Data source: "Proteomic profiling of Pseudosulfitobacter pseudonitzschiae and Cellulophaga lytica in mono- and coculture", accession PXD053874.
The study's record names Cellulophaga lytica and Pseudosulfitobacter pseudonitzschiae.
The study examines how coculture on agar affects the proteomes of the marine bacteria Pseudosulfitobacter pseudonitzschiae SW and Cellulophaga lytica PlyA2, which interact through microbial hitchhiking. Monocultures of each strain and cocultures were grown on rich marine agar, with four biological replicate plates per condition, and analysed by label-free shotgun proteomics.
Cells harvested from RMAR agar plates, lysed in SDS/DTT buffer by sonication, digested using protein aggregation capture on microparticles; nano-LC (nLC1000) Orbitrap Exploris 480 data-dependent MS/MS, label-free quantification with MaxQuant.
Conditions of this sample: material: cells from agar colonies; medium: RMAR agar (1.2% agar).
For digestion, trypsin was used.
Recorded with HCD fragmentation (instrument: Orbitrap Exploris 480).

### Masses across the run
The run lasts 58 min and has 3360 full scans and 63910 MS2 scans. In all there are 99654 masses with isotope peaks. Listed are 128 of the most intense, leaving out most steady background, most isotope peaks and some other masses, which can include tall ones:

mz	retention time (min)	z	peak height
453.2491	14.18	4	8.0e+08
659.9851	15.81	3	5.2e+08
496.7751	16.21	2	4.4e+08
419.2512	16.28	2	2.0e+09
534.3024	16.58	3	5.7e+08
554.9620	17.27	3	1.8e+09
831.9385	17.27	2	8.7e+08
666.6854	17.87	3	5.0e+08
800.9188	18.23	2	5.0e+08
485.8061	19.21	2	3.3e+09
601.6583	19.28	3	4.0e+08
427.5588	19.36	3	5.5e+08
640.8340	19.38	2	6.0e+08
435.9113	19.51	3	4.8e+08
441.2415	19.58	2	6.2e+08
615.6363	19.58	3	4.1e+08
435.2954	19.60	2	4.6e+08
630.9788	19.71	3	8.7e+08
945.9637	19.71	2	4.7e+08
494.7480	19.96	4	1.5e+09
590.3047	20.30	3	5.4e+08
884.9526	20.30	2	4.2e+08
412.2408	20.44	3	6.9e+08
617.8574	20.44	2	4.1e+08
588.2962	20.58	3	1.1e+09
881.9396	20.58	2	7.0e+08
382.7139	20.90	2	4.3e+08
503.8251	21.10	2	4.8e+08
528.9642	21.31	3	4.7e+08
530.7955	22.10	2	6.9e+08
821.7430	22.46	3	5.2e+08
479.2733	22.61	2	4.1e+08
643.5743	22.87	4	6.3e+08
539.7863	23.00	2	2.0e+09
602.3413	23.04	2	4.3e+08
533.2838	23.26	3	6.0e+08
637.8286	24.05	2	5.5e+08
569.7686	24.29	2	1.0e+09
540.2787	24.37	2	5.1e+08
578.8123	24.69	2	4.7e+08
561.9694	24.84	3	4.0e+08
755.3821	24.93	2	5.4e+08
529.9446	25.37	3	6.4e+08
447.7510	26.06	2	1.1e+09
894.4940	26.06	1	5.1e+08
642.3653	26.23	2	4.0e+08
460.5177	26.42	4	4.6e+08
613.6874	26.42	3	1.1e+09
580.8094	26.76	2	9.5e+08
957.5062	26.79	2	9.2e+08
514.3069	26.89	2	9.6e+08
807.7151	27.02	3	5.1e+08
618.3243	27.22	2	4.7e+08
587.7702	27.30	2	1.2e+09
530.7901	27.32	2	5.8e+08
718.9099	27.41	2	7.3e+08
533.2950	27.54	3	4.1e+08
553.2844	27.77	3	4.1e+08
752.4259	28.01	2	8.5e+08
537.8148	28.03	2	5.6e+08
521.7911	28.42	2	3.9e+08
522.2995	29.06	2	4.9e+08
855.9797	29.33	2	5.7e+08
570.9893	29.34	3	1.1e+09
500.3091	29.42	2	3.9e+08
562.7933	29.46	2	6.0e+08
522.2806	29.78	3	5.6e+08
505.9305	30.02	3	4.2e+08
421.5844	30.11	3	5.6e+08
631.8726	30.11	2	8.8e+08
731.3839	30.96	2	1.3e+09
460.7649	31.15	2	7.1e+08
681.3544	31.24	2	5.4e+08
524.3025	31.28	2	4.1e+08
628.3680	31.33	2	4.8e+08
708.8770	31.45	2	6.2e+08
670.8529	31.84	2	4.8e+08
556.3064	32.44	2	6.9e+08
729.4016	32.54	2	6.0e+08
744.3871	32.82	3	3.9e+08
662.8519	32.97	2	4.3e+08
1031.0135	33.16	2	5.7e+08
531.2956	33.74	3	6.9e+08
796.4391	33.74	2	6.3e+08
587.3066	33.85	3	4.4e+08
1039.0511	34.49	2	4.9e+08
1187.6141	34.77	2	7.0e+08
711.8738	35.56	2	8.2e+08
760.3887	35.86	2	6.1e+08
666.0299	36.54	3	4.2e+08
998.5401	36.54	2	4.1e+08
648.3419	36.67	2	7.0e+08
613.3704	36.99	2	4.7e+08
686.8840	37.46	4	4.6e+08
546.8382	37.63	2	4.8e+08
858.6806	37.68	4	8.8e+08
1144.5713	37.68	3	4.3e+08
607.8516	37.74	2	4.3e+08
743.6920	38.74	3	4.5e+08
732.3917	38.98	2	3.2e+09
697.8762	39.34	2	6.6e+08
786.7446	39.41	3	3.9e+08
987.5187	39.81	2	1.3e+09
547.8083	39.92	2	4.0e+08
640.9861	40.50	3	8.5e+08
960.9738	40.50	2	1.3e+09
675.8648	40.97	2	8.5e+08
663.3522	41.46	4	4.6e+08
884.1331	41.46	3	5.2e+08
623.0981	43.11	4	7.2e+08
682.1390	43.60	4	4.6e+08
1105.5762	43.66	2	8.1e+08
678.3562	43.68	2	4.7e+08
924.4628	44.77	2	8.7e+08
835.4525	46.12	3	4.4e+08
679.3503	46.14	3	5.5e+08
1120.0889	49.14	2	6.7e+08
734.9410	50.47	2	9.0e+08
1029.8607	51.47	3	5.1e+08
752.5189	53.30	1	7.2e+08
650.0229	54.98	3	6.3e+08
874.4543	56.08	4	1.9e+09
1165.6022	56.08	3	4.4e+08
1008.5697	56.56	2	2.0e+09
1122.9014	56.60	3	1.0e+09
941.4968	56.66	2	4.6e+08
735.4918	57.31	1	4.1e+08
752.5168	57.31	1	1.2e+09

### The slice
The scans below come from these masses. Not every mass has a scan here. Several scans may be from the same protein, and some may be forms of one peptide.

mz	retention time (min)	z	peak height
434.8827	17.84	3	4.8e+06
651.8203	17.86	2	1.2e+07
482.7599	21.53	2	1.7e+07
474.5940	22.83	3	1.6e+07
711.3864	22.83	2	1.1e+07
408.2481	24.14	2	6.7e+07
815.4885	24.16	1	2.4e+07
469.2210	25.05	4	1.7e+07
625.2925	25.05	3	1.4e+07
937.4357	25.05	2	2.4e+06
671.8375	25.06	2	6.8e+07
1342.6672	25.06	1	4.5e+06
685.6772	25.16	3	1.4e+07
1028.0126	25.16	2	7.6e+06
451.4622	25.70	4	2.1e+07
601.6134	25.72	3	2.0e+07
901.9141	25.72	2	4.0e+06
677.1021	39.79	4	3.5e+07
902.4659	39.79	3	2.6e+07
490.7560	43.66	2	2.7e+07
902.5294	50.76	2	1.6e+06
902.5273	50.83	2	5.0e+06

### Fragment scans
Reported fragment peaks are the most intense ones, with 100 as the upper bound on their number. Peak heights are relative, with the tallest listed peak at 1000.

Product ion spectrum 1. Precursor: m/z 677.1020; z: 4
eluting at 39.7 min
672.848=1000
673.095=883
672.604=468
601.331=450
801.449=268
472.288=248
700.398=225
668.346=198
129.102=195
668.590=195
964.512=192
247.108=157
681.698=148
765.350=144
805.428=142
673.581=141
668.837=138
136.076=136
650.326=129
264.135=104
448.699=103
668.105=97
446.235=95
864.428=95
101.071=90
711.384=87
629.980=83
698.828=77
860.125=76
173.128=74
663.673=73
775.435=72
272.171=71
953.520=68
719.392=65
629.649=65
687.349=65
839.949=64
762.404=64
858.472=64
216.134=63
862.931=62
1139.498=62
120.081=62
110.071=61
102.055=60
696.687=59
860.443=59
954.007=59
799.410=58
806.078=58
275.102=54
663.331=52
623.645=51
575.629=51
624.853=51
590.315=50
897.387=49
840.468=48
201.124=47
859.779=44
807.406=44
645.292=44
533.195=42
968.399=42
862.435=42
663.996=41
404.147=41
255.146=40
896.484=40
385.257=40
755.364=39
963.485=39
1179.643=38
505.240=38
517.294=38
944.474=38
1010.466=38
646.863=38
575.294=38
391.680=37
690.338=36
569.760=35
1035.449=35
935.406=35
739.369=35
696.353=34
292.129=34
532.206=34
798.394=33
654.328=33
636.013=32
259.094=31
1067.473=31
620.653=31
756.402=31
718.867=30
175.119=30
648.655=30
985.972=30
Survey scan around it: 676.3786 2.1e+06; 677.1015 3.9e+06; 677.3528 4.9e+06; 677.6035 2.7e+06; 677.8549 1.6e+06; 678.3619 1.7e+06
Leading candidate: QYEELHNLEKEISKYTVESLPR
Probability: 0.99
Could also be: n/a
Peak assignments: 175.119 [y1] | 272.171 [y2] | 385.257 [y3] | 472.288 [y4] | 601.331 [y5] | 700.398 [y6] | 801.449 [y7] | 964.512 [y8] | 1179.643 [y10] | 590.315 [y10^2+] | 646.863 [y11^2+] | 711.384 [y12^2+] | 775.435 [y13^2+] | 517.294 [y13^3+] | 839.949 [y14^2+] | 896.484 [y15^2+] | 953.520 [y16^2+] | 636.013 [y16^3+] | 681.698 [y17^3+] | 719.392 [y18^3+] | 762.404 [y19^3+] | 805.428 [y20^3+] | 859.779 [y21^3+] | 292.129 [b2] | 807.406 [b13^2+] | 255.146 [y2-17] | 275.102 [b2-17] | 404.147 [b3-17] | 532.206 [b4-18] | 533.195 [b4-17] | 645.292 [b5-18] | 391.680 [b6-18^2+] | 897.387 [b7-17] | 448.699 [b7-18^2+] | 1010.466 [b8-17] | 505.240 [b8-18^2+] | 1139.498 [b9-17] | 569.760 [b9-18^2+] | 698.828 [b11-17^2+] | 755.364 [b12-17^2+] | 798.394 [b13-18^2+] | 862.435 [b14-18^2+] | 862.931 [b14-17^2+] | 944.474 [b15-17^2+] | 101.071 [a1] | 264.135 [a2] | 672.604 [precursor-18^4+] | 672.848 [precursor-17^4+] | 173.128 [int. IS-28] | 201.124 [int. IS] | 216.134 [int. SK] | 259.094 [int. EE] | 102.055 [immonium E] | 110.071 [immonium H] | 136.076 [immonium Y] | 673.095 [precursor-17^4+ 13C]

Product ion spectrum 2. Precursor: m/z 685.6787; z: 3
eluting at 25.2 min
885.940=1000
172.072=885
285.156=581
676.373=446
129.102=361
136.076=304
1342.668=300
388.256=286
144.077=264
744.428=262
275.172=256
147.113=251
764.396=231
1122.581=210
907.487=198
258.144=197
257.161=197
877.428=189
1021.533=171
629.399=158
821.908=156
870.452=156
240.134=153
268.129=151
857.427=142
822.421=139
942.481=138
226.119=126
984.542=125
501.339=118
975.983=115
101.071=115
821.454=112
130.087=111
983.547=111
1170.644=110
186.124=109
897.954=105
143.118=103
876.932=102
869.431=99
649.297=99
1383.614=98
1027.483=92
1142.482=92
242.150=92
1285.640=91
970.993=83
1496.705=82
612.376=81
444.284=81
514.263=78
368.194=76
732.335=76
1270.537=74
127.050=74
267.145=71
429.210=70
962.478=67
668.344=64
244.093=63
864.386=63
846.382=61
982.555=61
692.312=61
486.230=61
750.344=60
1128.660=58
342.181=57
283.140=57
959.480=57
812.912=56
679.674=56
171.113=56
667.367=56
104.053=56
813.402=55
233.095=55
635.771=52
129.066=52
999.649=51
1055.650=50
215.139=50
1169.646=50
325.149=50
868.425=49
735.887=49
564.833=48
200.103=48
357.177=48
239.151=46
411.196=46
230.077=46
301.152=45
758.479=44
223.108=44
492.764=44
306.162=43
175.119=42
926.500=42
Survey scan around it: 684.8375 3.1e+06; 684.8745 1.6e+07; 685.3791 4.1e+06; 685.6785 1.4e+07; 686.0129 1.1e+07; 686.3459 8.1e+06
Leading candidate: NGLGADGKGYTNYDQIIQK
Probability: 0.99
Could also be: n/a
Peak assignments: 147.113 [y1] | 275.172 [y2] | 388.256 [y3] | 501.339 [y4] | 629.399 [y5] | 744.428 [y6] | 907.487 [y7] | 1021.533 [y8] | 1122.581 [y9] | 1285.640 [y10] | 1342.668 [y11] | 735.887 [y12^2+] | 764.396 [y13^2+] | 821.908 [y14^2+] | 857.427 [y15^2+] | 885.940 [y16^2+] | 942.481 [y17^2+] | 970.993 [y18^2+] | 172.072 [b2] | 285.156 [b3] | 342.181 [b4] | 129.102 [y1-18] | 130.087 [y1-17] | 258.144 [y2-17] | 612.376 [y5-17] | 813.402 [y14-17^2+] | 876.932 [y16-18^2+] | 877.428 [y16-17^2+] | 962.478 [y18-17^2+] | 267.145 [b3-18] | 268.129 [b3-17] | 325.149 [b4-17] | 144.077 [a2] | 257.161 [a3] | 679.674 [precursor-18^3+] | 129.066 [int. GA] | 143.118 [int. GL-28] | 171.113 [int. GL] | 186.124 [int. GK] | 242.150 [int. QI] | 244.093 [int. DQ] | 301.152 [int. DGK] | 357.177 [int. DQI] | 101.071 [immonium Q] | 136.076 [immonium Y]

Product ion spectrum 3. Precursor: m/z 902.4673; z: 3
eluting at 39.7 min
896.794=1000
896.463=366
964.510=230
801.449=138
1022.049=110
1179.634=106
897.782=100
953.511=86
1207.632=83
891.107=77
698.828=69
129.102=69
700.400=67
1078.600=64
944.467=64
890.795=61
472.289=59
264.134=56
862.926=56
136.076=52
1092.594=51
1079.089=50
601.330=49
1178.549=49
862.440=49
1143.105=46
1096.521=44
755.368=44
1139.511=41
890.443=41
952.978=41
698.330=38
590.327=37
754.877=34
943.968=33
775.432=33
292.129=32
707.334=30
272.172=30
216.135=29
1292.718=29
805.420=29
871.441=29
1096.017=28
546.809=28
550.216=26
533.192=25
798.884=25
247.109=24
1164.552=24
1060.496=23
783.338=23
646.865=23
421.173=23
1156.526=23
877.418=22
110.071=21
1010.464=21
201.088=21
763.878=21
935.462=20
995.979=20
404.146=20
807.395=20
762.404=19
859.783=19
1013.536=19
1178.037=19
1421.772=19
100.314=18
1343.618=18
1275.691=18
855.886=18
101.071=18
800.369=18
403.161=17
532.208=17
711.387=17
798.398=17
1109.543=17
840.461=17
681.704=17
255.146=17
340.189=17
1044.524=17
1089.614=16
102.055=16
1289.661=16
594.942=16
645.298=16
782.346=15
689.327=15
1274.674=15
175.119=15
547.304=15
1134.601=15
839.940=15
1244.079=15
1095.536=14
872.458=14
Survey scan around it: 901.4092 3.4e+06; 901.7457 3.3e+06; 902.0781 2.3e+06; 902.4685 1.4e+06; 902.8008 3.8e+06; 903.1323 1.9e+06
Same neutral mass as scan 1, in a different charge state and at about the same time. Shared peaks include that scan's y10, y10^2+, y11^2+, y12^2+, y13^2+, y16^2+, y20^3+ and y21^3+.
Leading candidate: QYEELHNLEKEISKYTVESLPR
Probability: 0.99
Could also be: n/a
Peak assignments: 175.119 [y1] | 272.172 [y2] | 472.289 [y4] | 601.330 [y5] | 700.400 [y6] | 801.449 [y7] | 964.510 [y8] | 1092.594 [y9] | 546.809 [y9^2+] | 1179.634 [y10] | 590.327 [y10^2+] | 1292.718 [y11] | 646.865 [y11^2+] | 1421.772 [y12] | 711.387 [y12^2+] | 775.432 [y13^2+] | 953.511 [y16^2+] | 1022.049 [y17^2+] | 1078.600 [y18^2+] | 1143.105 [y19^2+] | 1207.632 [y20^2+] | 805.420 [y20^3+] | 859.783 [y21^3+] | 292.129 [b2] | 421.173 [b3] | 550.216 [b4] | 800.369 [b6] | 1156.526 [b9] | 707.334 [b11^2+] | 763.878 [b12^2+] | 807.395 [b13^2+] | 871.441 [b14^2+] | 952.978 [b15^2+] | 255.146 [y2-17] | 1275.691 [y11-17] | 1013.536 [y17-17^2+] | 1134.601 [y19-17^2+] | 403.161 [b3-18] | 404.146 [b3-17] | 532.208 [b4-18] | 533.192 [b4-17] | 645.298 [b5-18] | 782.346 [b6-18] | 783.338 [b6-17] | 1010.464 [b8-17] | 1139.511 [b9-17] | 698.330 [b11-18^2+] | 698.828 [b11-17^2+] | 754.877 [b12-18^2+] | 755.368 [b12-17^2+] | 798.398 [b13-18^2+] | 798.884 [b13-17^2+] | 862.440 [b14-18^2+] | 862.926 [b14-17^2+] | 943.968 [b15-18^2+] | 944.467 [b15-17^2+] | 1044.524 [b17-17^2+] | 101.071 [a1] | 264.134 [a2] | 896.463 [precursor-18^3+] | 896.794 [precursor-17^3+] | 216.135 [int. SK] | 102.055 [immonium E] | 110.071 [immonium H] | 136.076 [immonium Y]

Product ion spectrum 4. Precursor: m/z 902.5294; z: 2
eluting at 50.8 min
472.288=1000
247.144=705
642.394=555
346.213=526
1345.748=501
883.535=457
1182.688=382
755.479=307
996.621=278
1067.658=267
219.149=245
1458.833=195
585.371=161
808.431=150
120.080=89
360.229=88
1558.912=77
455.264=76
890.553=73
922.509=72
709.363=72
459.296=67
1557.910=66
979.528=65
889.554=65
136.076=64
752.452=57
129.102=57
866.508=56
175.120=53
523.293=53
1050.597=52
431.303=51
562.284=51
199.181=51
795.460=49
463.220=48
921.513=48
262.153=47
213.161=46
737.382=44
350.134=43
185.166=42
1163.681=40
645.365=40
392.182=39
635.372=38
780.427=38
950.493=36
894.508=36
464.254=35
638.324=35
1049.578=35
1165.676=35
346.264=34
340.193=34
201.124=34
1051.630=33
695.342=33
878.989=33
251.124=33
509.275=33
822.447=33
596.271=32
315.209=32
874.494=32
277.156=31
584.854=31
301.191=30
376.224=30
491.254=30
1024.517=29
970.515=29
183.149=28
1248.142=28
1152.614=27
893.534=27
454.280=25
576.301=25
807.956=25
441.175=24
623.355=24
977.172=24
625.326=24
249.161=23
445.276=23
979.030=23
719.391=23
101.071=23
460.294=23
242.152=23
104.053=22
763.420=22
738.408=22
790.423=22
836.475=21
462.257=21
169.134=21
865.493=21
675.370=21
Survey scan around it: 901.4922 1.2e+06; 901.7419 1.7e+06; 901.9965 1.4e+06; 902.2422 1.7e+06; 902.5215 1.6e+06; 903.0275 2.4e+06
Leading candidate: VFVIYDAIQLGIPLSR
Probability: 0.90
Could also be: n/a
Peak assignments: 175.120 [y1] | 262.153 [y2] | 472.288 [y4] | 585.371 [y5] | 642.394 [y6] | 755.479 [y7] | 883.535 [y8] | 996.621 [y9] | 1067.658 [y10] | 1182.688 [y11] | 1345.748 [y12] | 1458.833 [y13] | 1557.910 [y14] | 247.144 [b2] | 346.213 [b3] | 459.296 [b4] | 737.382 [b6] | 808.431 [b7] | 921.513 [b8] | 1049.578 [b9] | 454.280 [y4-18] | 455.264 [y4-17] | 866.508 [y8-17] | 790.423 [b7-18] | 219.149 [a2] | 431.303 [a4] | 780.427 [a7] | 185.166 [int. VI-28] | 201.124 [int. LS] | 213.161 [int. VI] | 242.152 [int. IQ] | 249.161 [int. IY-28] | 277.156 [int. IY] | 350.134 [int. YDA] | 360.229 [int. FVI] | 376.224 [int. VIY] | 392.182 [int. IYD] | 463.220 [int. IYDA] | 491.254 [int. VIYD] | 523.293 [int. FVIY] | 101.071 [immonium Q] | 120.080 [immonium F] | 136.076 [immonium Y] | 1558.912 [y14 13C]

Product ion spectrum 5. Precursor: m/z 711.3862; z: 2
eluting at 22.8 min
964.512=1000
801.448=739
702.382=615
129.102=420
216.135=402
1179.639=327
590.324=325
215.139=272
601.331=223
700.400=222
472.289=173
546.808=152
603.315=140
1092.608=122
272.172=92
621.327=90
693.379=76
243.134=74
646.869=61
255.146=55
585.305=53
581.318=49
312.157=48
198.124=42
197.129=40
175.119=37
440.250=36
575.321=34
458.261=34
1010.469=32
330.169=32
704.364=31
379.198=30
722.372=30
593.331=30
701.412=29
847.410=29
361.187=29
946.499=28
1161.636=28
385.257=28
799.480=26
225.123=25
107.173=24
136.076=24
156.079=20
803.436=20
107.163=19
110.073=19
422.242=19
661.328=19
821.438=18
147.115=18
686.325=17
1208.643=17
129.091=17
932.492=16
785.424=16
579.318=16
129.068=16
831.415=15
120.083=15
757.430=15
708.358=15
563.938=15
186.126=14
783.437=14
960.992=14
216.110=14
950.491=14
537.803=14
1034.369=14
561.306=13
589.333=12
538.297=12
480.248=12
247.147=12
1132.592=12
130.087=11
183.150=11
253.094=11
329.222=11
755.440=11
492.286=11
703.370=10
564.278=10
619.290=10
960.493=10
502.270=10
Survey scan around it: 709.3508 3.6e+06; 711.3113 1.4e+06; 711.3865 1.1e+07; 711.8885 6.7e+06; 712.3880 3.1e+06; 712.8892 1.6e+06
Relative to scan 1, the neutral mass is about 1283.62 Da lighter. Recurring here: scan 1's y4, y5, y6, y7, y8, y10, y10^2+ and y11^2+.
Leading candidate: EISKYTVESLPR
Probability: 0.99
Could also be: n/a
Peak assignments: 175.119 [y1] | 272.172 [y2] | 385.257 [y3] | 472.289 [y4] | 601.331 [y5] | 700.400 [y6] | 801.448 [y7] | 964.512 [y8] | 1092.608 [y9] | 546.808 [y9^2+] | 1179.639 [y10] | 590.324 [y10^2+] | 646.869 [y11^2+] | 243.134 [b2] | 330.169 [b3] | 458.261 [b4] | 621.327 [b5] | 722.372 [b6] | 821.438 [b7] | 950.491 [b8] | 255.146 [y2-17] | 783.437 [y7-18] | 946.499 [y8-18] | 537.803 [y9-18^2+] | 538.297 [y9-17^2+] | 1161.636 [y10-18] | 581.318 [y10-18^2+] | 225.123 [b2-18] | 312.157 [b3-18] | 440.250 [b4-18] | 603.315 [b5-18] | 704.364 [b6-18] | 803.436 [b7-18] | 1132.592 [b10-18] | 215.139 [a2] | 593.331 [a5] | 702.382 [precursor-18^2+] | 198.124 [int. SK-18] | 216.135 [int. SK] | 329.222 [int. ISK] | 361.187 [int. SKY-18] | 379.198 [int. SKY] | 480.248 [int. SKYT] | 492.286 [int. ISKY] | 136.076 [immonium Y]

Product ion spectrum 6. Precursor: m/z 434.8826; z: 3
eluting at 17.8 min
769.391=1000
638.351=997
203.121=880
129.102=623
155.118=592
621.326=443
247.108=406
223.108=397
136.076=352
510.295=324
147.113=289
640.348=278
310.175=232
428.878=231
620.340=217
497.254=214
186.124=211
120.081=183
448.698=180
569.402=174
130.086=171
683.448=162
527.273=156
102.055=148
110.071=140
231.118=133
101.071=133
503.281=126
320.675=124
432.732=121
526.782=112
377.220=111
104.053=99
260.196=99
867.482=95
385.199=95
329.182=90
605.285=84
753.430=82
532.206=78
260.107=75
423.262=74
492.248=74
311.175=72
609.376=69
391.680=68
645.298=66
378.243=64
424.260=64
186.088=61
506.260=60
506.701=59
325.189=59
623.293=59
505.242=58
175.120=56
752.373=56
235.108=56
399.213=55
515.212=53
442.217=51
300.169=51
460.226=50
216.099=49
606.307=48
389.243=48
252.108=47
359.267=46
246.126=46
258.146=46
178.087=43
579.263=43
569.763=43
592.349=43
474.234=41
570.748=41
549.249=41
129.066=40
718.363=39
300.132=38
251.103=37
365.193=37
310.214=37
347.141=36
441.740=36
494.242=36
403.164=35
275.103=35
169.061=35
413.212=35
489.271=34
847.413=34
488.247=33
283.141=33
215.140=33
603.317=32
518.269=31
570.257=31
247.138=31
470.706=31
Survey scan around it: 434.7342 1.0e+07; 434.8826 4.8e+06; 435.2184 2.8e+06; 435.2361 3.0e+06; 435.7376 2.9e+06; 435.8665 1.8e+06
Compared with scan 3, this peptide measures about 1402.75 Da lighter. Moved by the same mass, divided by the ion's charge: scan 3's y17^2+ to 320.675 (y5^2+ here), y18^2+ to 377.220 (y6^2+ here), y19^2+ to 441.740 (y7^2+ here), y20^2+ to 506.260 (y8^2+ here).
Leading candidate: QYEELHNLEK
Probability: 0.99
Could also be: n/a
Peak assignments: 147.113 [y1] | 389.243 [y3] | 503.281 [y4] | 640.348 [y5] | 320.675 [y5^2+] | 753.430 [y6] | 377.220 [y6^2+] | 441.740 [y7^2+] | 506.260 [y8^2+] | 129.102 [y1-18] | 130.086 [y1-17] | 258.146 [y2-18] | 432.732 [y7-18^2+] | 497.254 [y8-18^2+] | 275.103 [b2-17] | 403.164 [b3-18] | 532.206 [b4-18] | 645.298 [b5-18] | 391.680 [b6-18^2+] | 448.698 [b7-18^2+] | 505.242 [b8-18^2+] | 569.763 [b9-18^2+] | 570.257 [b9-17^2+] | 101.071 [a1] | 428.878 [precursor-18^3+] | 365.193 [int. LHN] | 102.055 [immonium E] | 110.071 [immonium H] | 136.076 [immonium Y]

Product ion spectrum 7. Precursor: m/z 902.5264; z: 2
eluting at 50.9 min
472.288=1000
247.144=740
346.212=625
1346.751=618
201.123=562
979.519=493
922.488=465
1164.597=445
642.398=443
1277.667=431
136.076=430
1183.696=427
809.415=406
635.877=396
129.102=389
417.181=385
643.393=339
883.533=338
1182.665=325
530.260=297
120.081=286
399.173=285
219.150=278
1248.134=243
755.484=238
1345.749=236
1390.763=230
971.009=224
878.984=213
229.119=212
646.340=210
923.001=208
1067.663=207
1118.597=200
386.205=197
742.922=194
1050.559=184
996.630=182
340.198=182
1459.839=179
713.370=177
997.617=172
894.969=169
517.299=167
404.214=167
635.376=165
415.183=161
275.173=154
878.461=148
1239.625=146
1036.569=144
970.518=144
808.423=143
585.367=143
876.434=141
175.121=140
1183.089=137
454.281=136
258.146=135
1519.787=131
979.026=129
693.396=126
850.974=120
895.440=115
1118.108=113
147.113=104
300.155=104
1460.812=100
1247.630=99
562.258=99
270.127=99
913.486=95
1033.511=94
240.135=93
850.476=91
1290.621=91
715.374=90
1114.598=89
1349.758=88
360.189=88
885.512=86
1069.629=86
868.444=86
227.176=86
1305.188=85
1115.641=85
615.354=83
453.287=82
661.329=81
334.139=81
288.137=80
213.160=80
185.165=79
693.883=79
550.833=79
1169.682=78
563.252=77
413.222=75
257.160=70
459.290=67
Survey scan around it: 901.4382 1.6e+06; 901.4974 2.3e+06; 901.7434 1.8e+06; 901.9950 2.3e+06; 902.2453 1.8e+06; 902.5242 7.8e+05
Same precursor as scan 4 and at about the same time. The peaks in common include that scan's y5, y6, y7, y8, y9, y10, y11 and y12.
Leading candidate: VFVIYDAIQLGIPLSR
Probability: 0.99
Could also be: n/a
Peak assignments: 175.121 [y1] | 472.288 [y4] | 585.367 [y5] | 642.398 [y6] | 755.484 [y7] | 883.533 [y8] | 996.630 [y9] | 1067.663 [y10] | 1182.665 [y11] | 1345.749 [y12] | 247.144 [b2] | 346.212 [b3] | 459.290 [b4] | 808.423 [b7] | 454.281 [y4-18] | 219.150 [a2] | 300.155 [int. DAI] | 120.081 [immonium F] | 136.076 [immonium Y]

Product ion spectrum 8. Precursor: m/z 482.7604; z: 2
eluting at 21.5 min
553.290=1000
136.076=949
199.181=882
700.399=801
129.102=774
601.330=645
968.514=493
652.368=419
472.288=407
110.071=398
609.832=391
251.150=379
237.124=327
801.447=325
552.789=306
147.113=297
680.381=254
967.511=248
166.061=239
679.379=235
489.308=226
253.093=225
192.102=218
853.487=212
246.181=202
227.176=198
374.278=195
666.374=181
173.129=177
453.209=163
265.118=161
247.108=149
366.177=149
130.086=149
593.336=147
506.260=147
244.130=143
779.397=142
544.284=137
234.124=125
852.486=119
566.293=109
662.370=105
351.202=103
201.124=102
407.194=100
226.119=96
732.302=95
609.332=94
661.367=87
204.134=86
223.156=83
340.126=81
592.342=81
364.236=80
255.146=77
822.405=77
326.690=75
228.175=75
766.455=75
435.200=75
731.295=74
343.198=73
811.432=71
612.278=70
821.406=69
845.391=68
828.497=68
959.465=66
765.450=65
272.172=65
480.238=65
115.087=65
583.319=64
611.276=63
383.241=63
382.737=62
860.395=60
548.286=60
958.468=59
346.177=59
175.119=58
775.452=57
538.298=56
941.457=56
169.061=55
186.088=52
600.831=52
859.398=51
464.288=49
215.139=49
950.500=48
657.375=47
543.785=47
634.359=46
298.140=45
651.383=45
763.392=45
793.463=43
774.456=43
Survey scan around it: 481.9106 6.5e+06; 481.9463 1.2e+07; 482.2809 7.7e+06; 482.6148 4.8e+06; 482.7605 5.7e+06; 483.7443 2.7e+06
Relative to scan 5, this peptide measures about 457.25 Da lighter. Shared peaks include that scan's y1, y2, y4, y5, y6 and y7. Shifted by that mass: scan 5's b6 to 265.118 (b2 here).
Leading candidate: YTVESLPR
Probability: 0.99
Could also be: n/a
Peak assignments: 175.119 [y1] | 272.172 [y2] | 472.288 [y4] | 601.330 [y5] | 700.399 [y6] | 801.447 [y7] | 265.118 [b2] | 255.146 [y2-17] | 583.319 [y5-18] | 247.108 [b2-18] | 346.177 [b3-18] | 237.124 [a2] | 136.076 [immonium Y]
Probably mixed in: LIIHDSIYDKVK (3+, m/z 481.95): 147.113 [y1] | 227.176 [b2] | 246.181 [y2] | 374.278 [y3] | 592.342 [b5] | 652.368 [y5] | 679.379 [b6] | 765.450 [y6] | 852.486 [y7] | 967.511 [y8]

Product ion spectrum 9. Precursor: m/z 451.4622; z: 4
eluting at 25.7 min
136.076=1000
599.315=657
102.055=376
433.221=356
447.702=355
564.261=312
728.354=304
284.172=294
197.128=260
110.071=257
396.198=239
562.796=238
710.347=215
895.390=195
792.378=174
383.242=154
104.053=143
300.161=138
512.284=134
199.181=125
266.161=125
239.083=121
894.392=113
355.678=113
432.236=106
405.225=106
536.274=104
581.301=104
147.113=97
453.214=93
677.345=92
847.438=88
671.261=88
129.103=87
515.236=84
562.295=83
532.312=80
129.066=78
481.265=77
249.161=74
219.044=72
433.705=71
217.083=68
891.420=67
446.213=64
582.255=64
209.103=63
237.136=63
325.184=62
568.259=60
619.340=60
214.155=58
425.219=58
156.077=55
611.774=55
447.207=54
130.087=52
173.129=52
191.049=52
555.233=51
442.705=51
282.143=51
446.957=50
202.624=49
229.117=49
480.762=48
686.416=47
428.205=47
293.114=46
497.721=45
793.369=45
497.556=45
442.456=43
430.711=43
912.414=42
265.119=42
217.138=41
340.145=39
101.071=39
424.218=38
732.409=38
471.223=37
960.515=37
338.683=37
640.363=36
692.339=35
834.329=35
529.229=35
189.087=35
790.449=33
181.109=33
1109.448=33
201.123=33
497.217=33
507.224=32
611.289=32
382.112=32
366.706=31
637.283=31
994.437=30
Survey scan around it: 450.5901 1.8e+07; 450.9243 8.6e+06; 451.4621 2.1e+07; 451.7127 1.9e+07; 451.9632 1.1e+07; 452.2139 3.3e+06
Leading candidate: QIAHMLDCYESEVHK
Probability: 0.90
Could also be: n/a
Peak assignments: 147.113 [y1] | 284.172 [y2] | 383.242 [y3] | 512.284 [y4] | 599.315 [y5] | 300.161 [y5^2+] | 728.354 [y6] | 891.420 [y7] | 446.213 [y7^2+] | 994.437 [y8] | 497.721 [y8^2+] | 1109.448 [y9] | 555.233 [y9^2+] | 611.774 [y10^2+] | 497.556 [y12^3+] | 912.414 [b8] | 129.103 [y1-18] | 130.087 [y1-17] | 266.161 [y2-18] | 581.301 [y5-18] | 710.347 [y6-18] | 355.678 [y6-18^2+] | 432.236 [b4-18] | 433.221 [b4-17] | 564.261 [b5-17] | 282.143 [b5-18^2+] | 677.345 [b6-17] | 338.683 [b6-18^2+] | 792.378 [b7-17] | 396.198 [b7-18^2+] | 894.392 [b8-18] | 895.390 [b8-17] | 447.702 [b8-18^2+] | 529.229 [b9-18^2+] | 637.283 [b11-18^2+] | 101.071 [a1] | 214.155 [a2] | 446.957 [precursor-18^4+] | 447.207 [precursor-17^4+] | 181.109 [int. AH-28] | 189.087 [int. ES-28] | 191.049 [int. DC-28] | 201.123 [int. LD-28] | 209.103 [int. AH] | 217.083 [int. ES] | 219.044 [int. DC] | 229.117 [int. LD] | 237.136 [int. VH] | 265.119 [int. YE-28] | 293.114 [int. YE] | 340.145 [int. AHM] | 497.217 [int. HMLD] | 102.055 [immonium E] | 104.053 [immonium M] | 110.071 [immonium H] | 136.076 [immonium Y]

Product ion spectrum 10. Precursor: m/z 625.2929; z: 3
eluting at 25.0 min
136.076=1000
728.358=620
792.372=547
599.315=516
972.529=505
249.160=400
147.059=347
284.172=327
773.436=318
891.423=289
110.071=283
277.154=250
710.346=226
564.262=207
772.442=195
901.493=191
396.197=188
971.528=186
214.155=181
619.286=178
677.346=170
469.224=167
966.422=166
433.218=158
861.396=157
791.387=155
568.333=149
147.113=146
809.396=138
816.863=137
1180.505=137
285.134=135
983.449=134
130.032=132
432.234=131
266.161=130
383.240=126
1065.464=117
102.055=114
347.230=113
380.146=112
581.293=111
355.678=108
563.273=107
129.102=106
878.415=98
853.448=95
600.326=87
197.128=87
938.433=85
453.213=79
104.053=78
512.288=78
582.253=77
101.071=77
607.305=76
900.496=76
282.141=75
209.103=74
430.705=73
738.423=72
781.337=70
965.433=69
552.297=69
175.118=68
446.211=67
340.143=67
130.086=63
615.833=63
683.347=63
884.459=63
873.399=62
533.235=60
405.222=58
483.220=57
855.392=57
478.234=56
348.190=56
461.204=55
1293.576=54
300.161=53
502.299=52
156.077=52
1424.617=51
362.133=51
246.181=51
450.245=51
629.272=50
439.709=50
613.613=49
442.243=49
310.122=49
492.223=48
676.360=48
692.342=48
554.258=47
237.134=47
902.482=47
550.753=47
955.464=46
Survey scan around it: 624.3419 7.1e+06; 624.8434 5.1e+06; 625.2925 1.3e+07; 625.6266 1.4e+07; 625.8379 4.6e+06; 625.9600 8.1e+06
Relative to scan 9, this peptide measures about 71.04 Da heavier. Shared peaks include scan 9's y2, y3, y4, y5, y5^2+, y6, y7 and y7^2+. Shifted by that mass, divided by the ion's charge: that scan's b8 to 983.449, y8 to 1065.464, y8^2+ to 533.235, y9 to 1180.505.
Leading candidate: QIAHMLDC[+71.0371]YESEVHK
Probability: 0.90
Could also be: n/a
Peak assignments: 147.113 [y1] | 284.172 [y2] | 383.240 [y3] | 512.288 [y4] | 599.315 [y5] | 300.161 [y5^2+] | 728.358 [y6] | 891.423 [y7] | 446.211 [y7^2+] | 1065.464 [y8] | 533.235 [y8^2+] | 1180.505 [y9] | 1293.576 [y10] | 1424.617 [y11] | 781.337 [y12^2+] | 816.863 [y13^2+] | 873.399 [y14^2+] | 450.245 [b4] | 581.293 [b5] | 809.396 [b7] | 983.449 [b8] | 492.223 [b8^2+] | 129.102 [y1-18] | 130.086 [y1-17] | 266.161 [y2-18] | 710.346 [y6-18] | 355.678 [y6-18^2+] | 432.234 [b4-18] | 433.218 [b4-17] | 563.273 [b5-18] | 564.262 [b5-17] | 282.141 [b5-18^2+] | 676.360 [b6-18] | 677.346 [b6-17] | 791.387 [b7-18] | 792.372 [b7-17] | 396.197 [b7-18^2+] | 965.433 [b8-18] | 966.422 [b8-17] | 483.220 [b8-18^2+] | 629.272 [b10-18^2+] | 101.071 [a1] | 214.155 [a2] | 619.286 [precursor-18^3+] | 209.103 [int. AH] | 237.134 [int. VH] | 340.143 [int. AHM] | 362.133 [int. YES-18] | 380.146 [int. YES] | 102.055 [immonium E] | 104.053 [immonium M] | 110.071 [immonium H] | 136.076 [immonium Y]

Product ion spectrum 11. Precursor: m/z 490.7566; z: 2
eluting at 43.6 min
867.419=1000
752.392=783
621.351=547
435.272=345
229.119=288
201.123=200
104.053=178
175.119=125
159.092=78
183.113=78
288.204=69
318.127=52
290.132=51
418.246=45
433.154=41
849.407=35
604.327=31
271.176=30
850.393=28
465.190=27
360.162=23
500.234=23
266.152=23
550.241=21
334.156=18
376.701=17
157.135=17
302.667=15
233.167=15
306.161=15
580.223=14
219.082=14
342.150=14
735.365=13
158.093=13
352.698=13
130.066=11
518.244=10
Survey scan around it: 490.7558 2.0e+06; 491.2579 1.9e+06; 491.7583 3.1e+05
Leading candidate: IDMWFLR
Probability: 0.99
Could also be: n/a
Peak assignments: 175.119 [y1] | 288.204 [y2] | 435.272 [y3] | 621.351 [y4] | 752.392 [y5] | 376.701 [y5^2+] | 867.419 [y6] | 229.119 [b2] | 360.162 [b3] | 158.093 [y1-17] | 271.176 [y2-17] | 418.246 [y3-17] | 604.327 [y4-17] | 302.667 [y4-17^2+] | 735.365 [y5-17] | 849.407 [y6-18] | 850.393 [y6-17] | 342.150 [b3-18] | 201.123 [a2] | 290.132 [int. MW-28] | 306.161 [int. WF-28] | 318.127 [int. MW] | 334.156 [int. WF] | 433.154 [int. DMW] | 580.223 [int. DMWF] | 104.053 [immonium M] | 159.092 [immonium W]

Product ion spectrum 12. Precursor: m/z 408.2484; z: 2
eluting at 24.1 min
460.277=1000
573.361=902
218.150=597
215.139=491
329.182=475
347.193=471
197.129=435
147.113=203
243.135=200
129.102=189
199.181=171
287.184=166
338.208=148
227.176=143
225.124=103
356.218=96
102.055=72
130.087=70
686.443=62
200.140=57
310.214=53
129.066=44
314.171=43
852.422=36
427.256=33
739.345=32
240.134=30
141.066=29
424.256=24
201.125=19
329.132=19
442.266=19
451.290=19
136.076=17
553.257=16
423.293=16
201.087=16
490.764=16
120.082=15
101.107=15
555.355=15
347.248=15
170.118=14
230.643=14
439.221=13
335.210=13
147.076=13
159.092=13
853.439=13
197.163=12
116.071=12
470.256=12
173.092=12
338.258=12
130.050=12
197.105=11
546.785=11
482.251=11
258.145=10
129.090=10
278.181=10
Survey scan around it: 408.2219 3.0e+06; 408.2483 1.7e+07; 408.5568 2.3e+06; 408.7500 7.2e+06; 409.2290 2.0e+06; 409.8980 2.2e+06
Leading candidate: ELLLEAK
Probability: 0.99
Could also be: n/a
Peak assignments: 147.113 [y1] | 218.150 [y2] | 347.193 [y3] | 460.277 [y4] | 230.643 [y4^2+] | 573.361 [y5] | 287.184 [y5^2+] | 686.443 [y6] | 243.135 [b2] | 356.218 [b3] | 129.102 [y1-18] | 130.087 [y1-17] | 200.140 [y2-18] | 201.125 [y2-17] | 329.182 [y3-18] | 442.266 [y4-18] | 555.355 [y5-18] | 278.181 [y5-18^2+] | 335.210 [y6-17^2+] | 225.124 [b2-18] | 338.208 [b3-18] | 451.290 [b4-18] | 102.055 [a1] | 215.139 [a2] | 173.092 [int. EA-28] | 199.181 [int. LL-28] | 201.087 [int. EA] | 227.176 [int. LL] | 314.171 [int. LEA] | 427.256 [int. LLEA] | 101.107 [immonium K]

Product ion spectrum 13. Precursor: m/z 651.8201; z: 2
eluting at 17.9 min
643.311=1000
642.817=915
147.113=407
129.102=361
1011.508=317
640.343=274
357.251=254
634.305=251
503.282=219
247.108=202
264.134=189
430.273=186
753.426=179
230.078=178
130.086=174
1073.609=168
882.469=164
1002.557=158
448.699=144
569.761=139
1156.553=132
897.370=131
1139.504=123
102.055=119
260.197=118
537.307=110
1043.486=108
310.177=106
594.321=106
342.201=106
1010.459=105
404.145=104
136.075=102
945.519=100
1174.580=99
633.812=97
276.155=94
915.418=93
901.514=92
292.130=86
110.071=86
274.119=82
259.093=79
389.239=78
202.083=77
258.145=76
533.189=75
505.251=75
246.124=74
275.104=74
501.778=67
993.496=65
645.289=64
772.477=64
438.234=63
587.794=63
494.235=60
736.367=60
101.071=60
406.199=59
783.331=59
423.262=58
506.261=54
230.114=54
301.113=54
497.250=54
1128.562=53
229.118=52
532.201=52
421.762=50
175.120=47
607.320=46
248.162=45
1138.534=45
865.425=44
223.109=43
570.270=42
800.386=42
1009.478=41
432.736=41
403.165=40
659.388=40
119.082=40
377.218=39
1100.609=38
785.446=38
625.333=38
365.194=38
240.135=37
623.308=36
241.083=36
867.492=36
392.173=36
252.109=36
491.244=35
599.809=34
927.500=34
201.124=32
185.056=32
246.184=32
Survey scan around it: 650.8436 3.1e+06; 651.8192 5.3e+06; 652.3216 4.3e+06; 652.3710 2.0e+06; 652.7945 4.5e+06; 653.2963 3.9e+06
Same neutral mass as scan 6, at another charge and at about the same time. Shared peaks include that scan's y1, y3, y4, y5, y6, y6^2+ and y8^2+.
Leading candidate: QYEELHNLEK
Probability: 0.99
Could also be: n/a
Peak assignments: 147.113 [y1] | 276.155 [y2] | 389.239 [y3] | 503.282 [y4] | 640.343 [y5] | 753.426 [y6] | 377.218 [y6^2+] | 882.469 [y7] | 1011.508 [y8] | 506.261 [y8^2+] | 1174.580 [y9] | 587.794 [y9^2+] | 292.130 [b2] | 129.102 [y1-18] | 130.086 [y1-17] | 258.145 [y2-18] | 623.308 [y5-17] | 432.736 [y7-18^2+] | 993.496 [y8-18] | 497.250 [y8-18^2+] | 1156.553 [y9-18] | 274.119 [b2-18] | 275.104 [b2-17] | 403.165 [b3-18] | 404.145 [b3-17] | 532.201 [b4-18] | 533.189 [b4-17] | 645.289 [b5-18] | 783.331 [b6-17] | 392.173 [b6-17^2+] | 897.370 [b7-17] | 448.699 [b7-18^2+] | 1009.478 [b8-18] | 1010.459 [b8-17] | 1139.504 [b9-17] | 569.761 [b9-18^2+] | 101.071 [a1] | 264.134 [a2] | 642.817 [precursor-18^2+] | 643.311 [precursor-17^2+] | 241.083 [int. EE-18] | 252.109 [int. HN] | 259.093 [int. EE] | 365.194 [int. LHN] | 494.235 [int. ELHN] | 102.055 [immonium E] | 110.071 [immonium H] | 136.075 [immonium Y]

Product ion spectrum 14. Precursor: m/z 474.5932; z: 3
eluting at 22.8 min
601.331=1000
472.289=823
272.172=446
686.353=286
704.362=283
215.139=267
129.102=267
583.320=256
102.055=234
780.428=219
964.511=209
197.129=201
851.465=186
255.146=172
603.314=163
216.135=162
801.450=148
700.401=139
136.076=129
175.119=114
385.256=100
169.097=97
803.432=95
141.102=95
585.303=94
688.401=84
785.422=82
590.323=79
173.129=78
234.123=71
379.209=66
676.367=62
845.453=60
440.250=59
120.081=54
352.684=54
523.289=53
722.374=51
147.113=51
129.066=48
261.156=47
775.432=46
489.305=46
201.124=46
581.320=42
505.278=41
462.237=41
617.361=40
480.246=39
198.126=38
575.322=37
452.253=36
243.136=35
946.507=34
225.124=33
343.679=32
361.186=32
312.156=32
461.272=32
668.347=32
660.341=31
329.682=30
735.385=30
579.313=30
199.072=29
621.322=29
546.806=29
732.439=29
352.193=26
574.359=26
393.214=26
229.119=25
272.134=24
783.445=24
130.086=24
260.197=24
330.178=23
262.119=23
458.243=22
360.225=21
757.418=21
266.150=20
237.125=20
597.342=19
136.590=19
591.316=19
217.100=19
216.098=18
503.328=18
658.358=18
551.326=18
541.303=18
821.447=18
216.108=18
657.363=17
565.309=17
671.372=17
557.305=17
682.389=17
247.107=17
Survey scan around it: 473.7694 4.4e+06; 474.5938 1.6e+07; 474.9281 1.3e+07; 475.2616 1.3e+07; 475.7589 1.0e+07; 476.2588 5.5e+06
The same neutral mass as scan 5, in a different charge state and at about the same time. The peaks in common include that scan's y3, y4, y5, y6, y7, y8, y9^2+ and y10^2+.
Leading candidate: EISKYTVESLPR
Probability: 0.99
Could also be: n/a
Peak assignments: 175.119 [y1] | 272.172 [y2] | 136.590 [y2^2+] | 385.256 [y3] | 472.289 [y4] | 601.331 [y5] | 700.401 [y6] | 801.450 [y7] | 964.511 [y8] | 546.806 [y9^2+] | 590.323 [y10^2+] | 243.136 [b2] | 621.322 [b5] | 722.374 [b6] | 821.447 [b7] | 255.146 [y2-17] | 583.320 [y5-18] | 682.389 [y6-18] | 783.445 [y7-18] | 946.507 [y8-18] | 581.320 [y10-18^2+] | 225.124 [b2-18] | 312.156 [b3-18] | 440.250 [b4-18] | 603.314 [b5-18] | 704.362 [b6-18] | 352.684 [b6-18^2+] | 803.432 [b7-18] | 102.055 [a1] | 215.139 [a2] | 173.129 [int. IS-28] | 198.126 [int. SK-18] | 201.124 [int. IS] | 216.135 [int. SK] | 229.119 [int. VE] | 393.214 [int. KYT] | 480.246 [int. SKYT] | 136.076 [immonium Y]

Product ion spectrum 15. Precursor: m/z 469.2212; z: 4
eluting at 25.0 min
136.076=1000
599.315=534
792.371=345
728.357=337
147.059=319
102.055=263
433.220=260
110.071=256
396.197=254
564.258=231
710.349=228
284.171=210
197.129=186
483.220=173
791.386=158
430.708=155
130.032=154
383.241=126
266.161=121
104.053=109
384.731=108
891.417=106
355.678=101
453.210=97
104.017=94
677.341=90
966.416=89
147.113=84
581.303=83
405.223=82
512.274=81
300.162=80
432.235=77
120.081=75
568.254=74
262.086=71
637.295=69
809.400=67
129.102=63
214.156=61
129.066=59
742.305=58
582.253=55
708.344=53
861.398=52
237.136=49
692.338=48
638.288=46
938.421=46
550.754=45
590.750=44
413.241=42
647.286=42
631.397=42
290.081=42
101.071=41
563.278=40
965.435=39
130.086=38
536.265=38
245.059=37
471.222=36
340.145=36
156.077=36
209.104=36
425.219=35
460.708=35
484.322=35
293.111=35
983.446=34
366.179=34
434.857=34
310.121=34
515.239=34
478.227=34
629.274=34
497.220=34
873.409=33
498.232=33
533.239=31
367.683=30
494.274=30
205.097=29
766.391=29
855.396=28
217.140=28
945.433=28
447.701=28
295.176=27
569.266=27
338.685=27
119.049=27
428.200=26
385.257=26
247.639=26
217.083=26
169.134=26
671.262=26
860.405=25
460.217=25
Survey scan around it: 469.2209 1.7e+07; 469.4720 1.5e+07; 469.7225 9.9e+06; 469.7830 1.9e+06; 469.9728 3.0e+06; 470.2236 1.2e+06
Same neutral mass as scan 10, at another charge and at about the same time. Shared peaks include scan 10's y2, y3, y5, y5^2+, y6, y7, y8^2+ and y14^2+.
Leading candidate: QIAHMLDC[+71.0371]YESEVHK
Probability: 0.90
Could also be: n/a
Peak assignments: 147.113 [y1] | 284.171 [y2] | 383.241 [y3] | 599.315 [y5] | 300.162 [y5^2+] | 728.357 [y6] | 891.417 [y7] | 533.239 [y8^2+] | 590.750 [y9^2+] | 647.286 [y10^2+] | 873.409 [y14^2+] | 809.400 [b7] | 983.446 [b8] | 638.288 [b10^2+] | 129.102 [y1-18] | 130.086 [y1-17] | 266.161 [y2-18] | 494.274 [y4-18] | 247.639 [y4-18^2+] | 581.303 [y5-18] | 710.349 [y6-18] | 355.678 [y6-18^2+] | 295.176 [b3-18] | 432.235 [b4-18] | 433.220 [b4-17] | 563.278 [b5-18] | 564.258 [b5-17] | 677.341 [b6-17] | 338.685 [b6-18^2+] | 791.386 [b7-18] | 792.371 [b7-17] | 396.197 [b7-18^2+] | 965.435 [b8-18] | 966.416 [b8-17] | 483.220 [b8-18^2+] | 629.274 [b10-18^2+] | 101.071 [a1] | 214.156 [a2] | 209.104 [int. AH] | 217.083 [int. ES] | 237.136 [int. VH] | 262.086 [int. DC[+71.0371]-28] | 290.081 [int. DC[+71.0371]] | 293.111 [int. YE] | 340.145 [int. AHM] | 366.179 [int. EVH] | 453.210 [int. SEVH] | 497.220 [int. HMLD] | 102.055 [immonium E] | 104.053 [immonium M] | 110.071 [immonium H] | 136.076 [immonium Y]

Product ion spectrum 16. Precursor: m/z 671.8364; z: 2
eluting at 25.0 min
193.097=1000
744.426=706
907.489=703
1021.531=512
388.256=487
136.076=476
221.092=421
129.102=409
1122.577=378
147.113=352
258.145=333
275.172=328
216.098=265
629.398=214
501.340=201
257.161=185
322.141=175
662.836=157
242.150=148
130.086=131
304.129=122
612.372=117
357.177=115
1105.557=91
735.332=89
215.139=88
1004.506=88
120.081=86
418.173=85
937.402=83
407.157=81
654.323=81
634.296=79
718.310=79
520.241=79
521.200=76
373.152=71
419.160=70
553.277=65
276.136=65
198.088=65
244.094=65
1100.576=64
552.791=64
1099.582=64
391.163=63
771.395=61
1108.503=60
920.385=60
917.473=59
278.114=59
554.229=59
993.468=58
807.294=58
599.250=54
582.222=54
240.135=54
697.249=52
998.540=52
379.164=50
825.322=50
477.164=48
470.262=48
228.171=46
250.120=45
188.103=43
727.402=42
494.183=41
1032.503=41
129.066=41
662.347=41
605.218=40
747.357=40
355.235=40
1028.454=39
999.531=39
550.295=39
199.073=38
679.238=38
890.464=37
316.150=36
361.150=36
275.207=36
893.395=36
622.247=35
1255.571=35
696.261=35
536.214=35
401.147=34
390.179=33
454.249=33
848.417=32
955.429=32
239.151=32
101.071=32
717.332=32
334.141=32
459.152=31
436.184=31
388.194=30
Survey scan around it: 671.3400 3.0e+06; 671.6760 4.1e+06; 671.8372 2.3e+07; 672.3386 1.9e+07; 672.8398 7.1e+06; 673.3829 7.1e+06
Compared with scan 2, this peptide measures about 712.36 Da lighter. The peaks in common include that scan's y2, y3, y4, y5, y6, y7, y8 and y9.
Leading candidate: GYTNYDQIIQK
Probability: 0.99
Could also be: n/a
Peak assignments: 147.113 [y1] | 275.172 [y2] | 388.256 [y3] | 501.340 [y4] | 629.398 [y5] | 744.426 [y6] | 907.489 [y7] | 454.249 [y7^2+] | 1021.531 [y8] | 1122.577 [y9] | 221.092 [b2] | 322.141 [b3] | 436.184 [b4] | 599.250 [b5] | 129.102 [y1-18] | 130.086 [y1-17] | 257.161 [y2-18] | 258.145 [y2-17] | 612.372 [y5-17] | 727.402 [y6-17] | 890.464 [y7-17] | 1004.506 [y8-17] | 1105.557 [y9-17] | 552.791 [y9-18^2+] | 553.277 [y9-17^2+] | 304.129 [b3-18] | 418.173 [b4-18] | 419.160 [b4-17] | 582.222 [b5-17] | 696.261 [b6-18] | 697.249 [b6-17] | 937.402 [b8-18] | 193.097 [a2] | 662.836 [precursor-18^2+] | 188.103 [int. TN-28] | 198.088 [int. TN-18] | 216.098 [int. TN] | 242.150 [int. QI] | 244.094 [int. DQ] | 250.120 [int. NY-28] | 278.114 [int. NY] | 355.235 [int. QII] | 357.177 [int. DQI] | 361.150 [int. YTN-18] | 379.164 [int. YTN] | 407.157 [int. YDQ] | 470.262 [int. DQII] | 520.241 [int. YDQI] | 521.200 [int. NYDQ] | 101.071 [immonium Q] | 136.076 [immonium Y]

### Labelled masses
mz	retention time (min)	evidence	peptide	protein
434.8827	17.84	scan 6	QYEELHNLEK	Carbamoyl-phosphate synthase, large subunit (F0RGH4)
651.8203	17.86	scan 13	QYEELHNLEK	Carbamoyl-phosphate synthase, large subunit (F0RGH4)
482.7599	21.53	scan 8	YTVESLPR	Carbamoyl-phosphate synthase, large subunit (F0RGH4)
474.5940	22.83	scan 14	EISKYTVESLPR	Carbamoyl-phosphate synthase, large subunit (F0RGH4)
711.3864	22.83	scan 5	EISKYTVESLPR	Carbamoyl-phosphate synthase, large subunit (F0RGH4)
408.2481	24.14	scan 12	ELLLEAK	Carbamoyl-phosphate synthase, large subunit (F0RGH4)
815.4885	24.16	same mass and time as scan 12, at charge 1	ELLLEAK	Carbamoyl-phosphate synthase, large subunit (F0RGH4)
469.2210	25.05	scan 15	QIAHMLDC[+71.0371]YESEVHK	Carbamoyl-phosphate synthase, large subunit (F0RGH4)
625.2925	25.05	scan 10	QIAHMLDC[+71.0371]YESEVHK	Carbamoyl-phosphate synthase, large subunit (F0RGH4)
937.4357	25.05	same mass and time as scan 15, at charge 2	QIAHMLDC[+71.0371]YESEVHK	Carbamoyl-phosphate synthase, large subunit (F0RGH4)
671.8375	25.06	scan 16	GYTNYDQIIQK	Carbamoyl-phosphate synthase, large subunit (F0RGH4)
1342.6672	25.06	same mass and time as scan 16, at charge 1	GYTNYDQIIQK	Carbamoyl-phosphate synthase, large subunit (F0RGH4)
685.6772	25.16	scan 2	NGLGADGKGYTNYDQIIQK	Carbamoyl-phosphate synthase, large subunit (F0RGH4)
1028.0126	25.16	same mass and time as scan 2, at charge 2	NGLGADGKGYTNYDQIIQK	Carbamoyl-phosphate synthase, large subunit (F0RGH4)
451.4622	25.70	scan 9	QIAHMLDCYESEVHK	Carbamoyl-phosphate synthase, large subunit (F0RGH4)
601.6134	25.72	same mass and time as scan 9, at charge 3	QIAHMLDCYESEVHK	Carbamoyl-phosphate synthase, large subunit (F0RGH4)
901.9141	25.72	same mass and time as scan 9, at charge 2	QIAHMLDCYESEVHK	Carbamoyl-phosphate synthase, large subunit (F0RGH4)
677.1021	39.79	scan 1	QYEELHNLEKEISKYTVESLPR	Carbamoyl-phosphate synthase, large subunit (F0RGH4)
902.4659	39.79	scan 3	QYEELHNLEKEISKYTVESLPR	Carbamoyl-phosphate synthase, large subunit (F0RGH4)
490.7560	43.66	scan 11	IDMWFLR	Carbamoyl-phosphate synthase, large subunit (F0RGH4)
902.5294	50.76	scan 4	VFVIYDAIQLGIPLSR	Carbamoyl-phosphate synthase, large subunit (F0RGH4)
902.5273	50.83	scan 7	VFVIYDAIQLGIPLSR	Carbamoyl-phosphate synthase, large subunit (F0RGH4)

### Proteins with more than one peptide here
- Scans 1, 2, 3, 4, 5, 6, 7, 8, 9, 10, 11, 12, 13, 14, 15 and 16: 10 peptides of Carbamoyl-phosphate synthase, large subunit (Celly_0164, F0RGH4). These scans cover residues 408-426, 435-450, 457-492 and 500-514 of its 950 residues.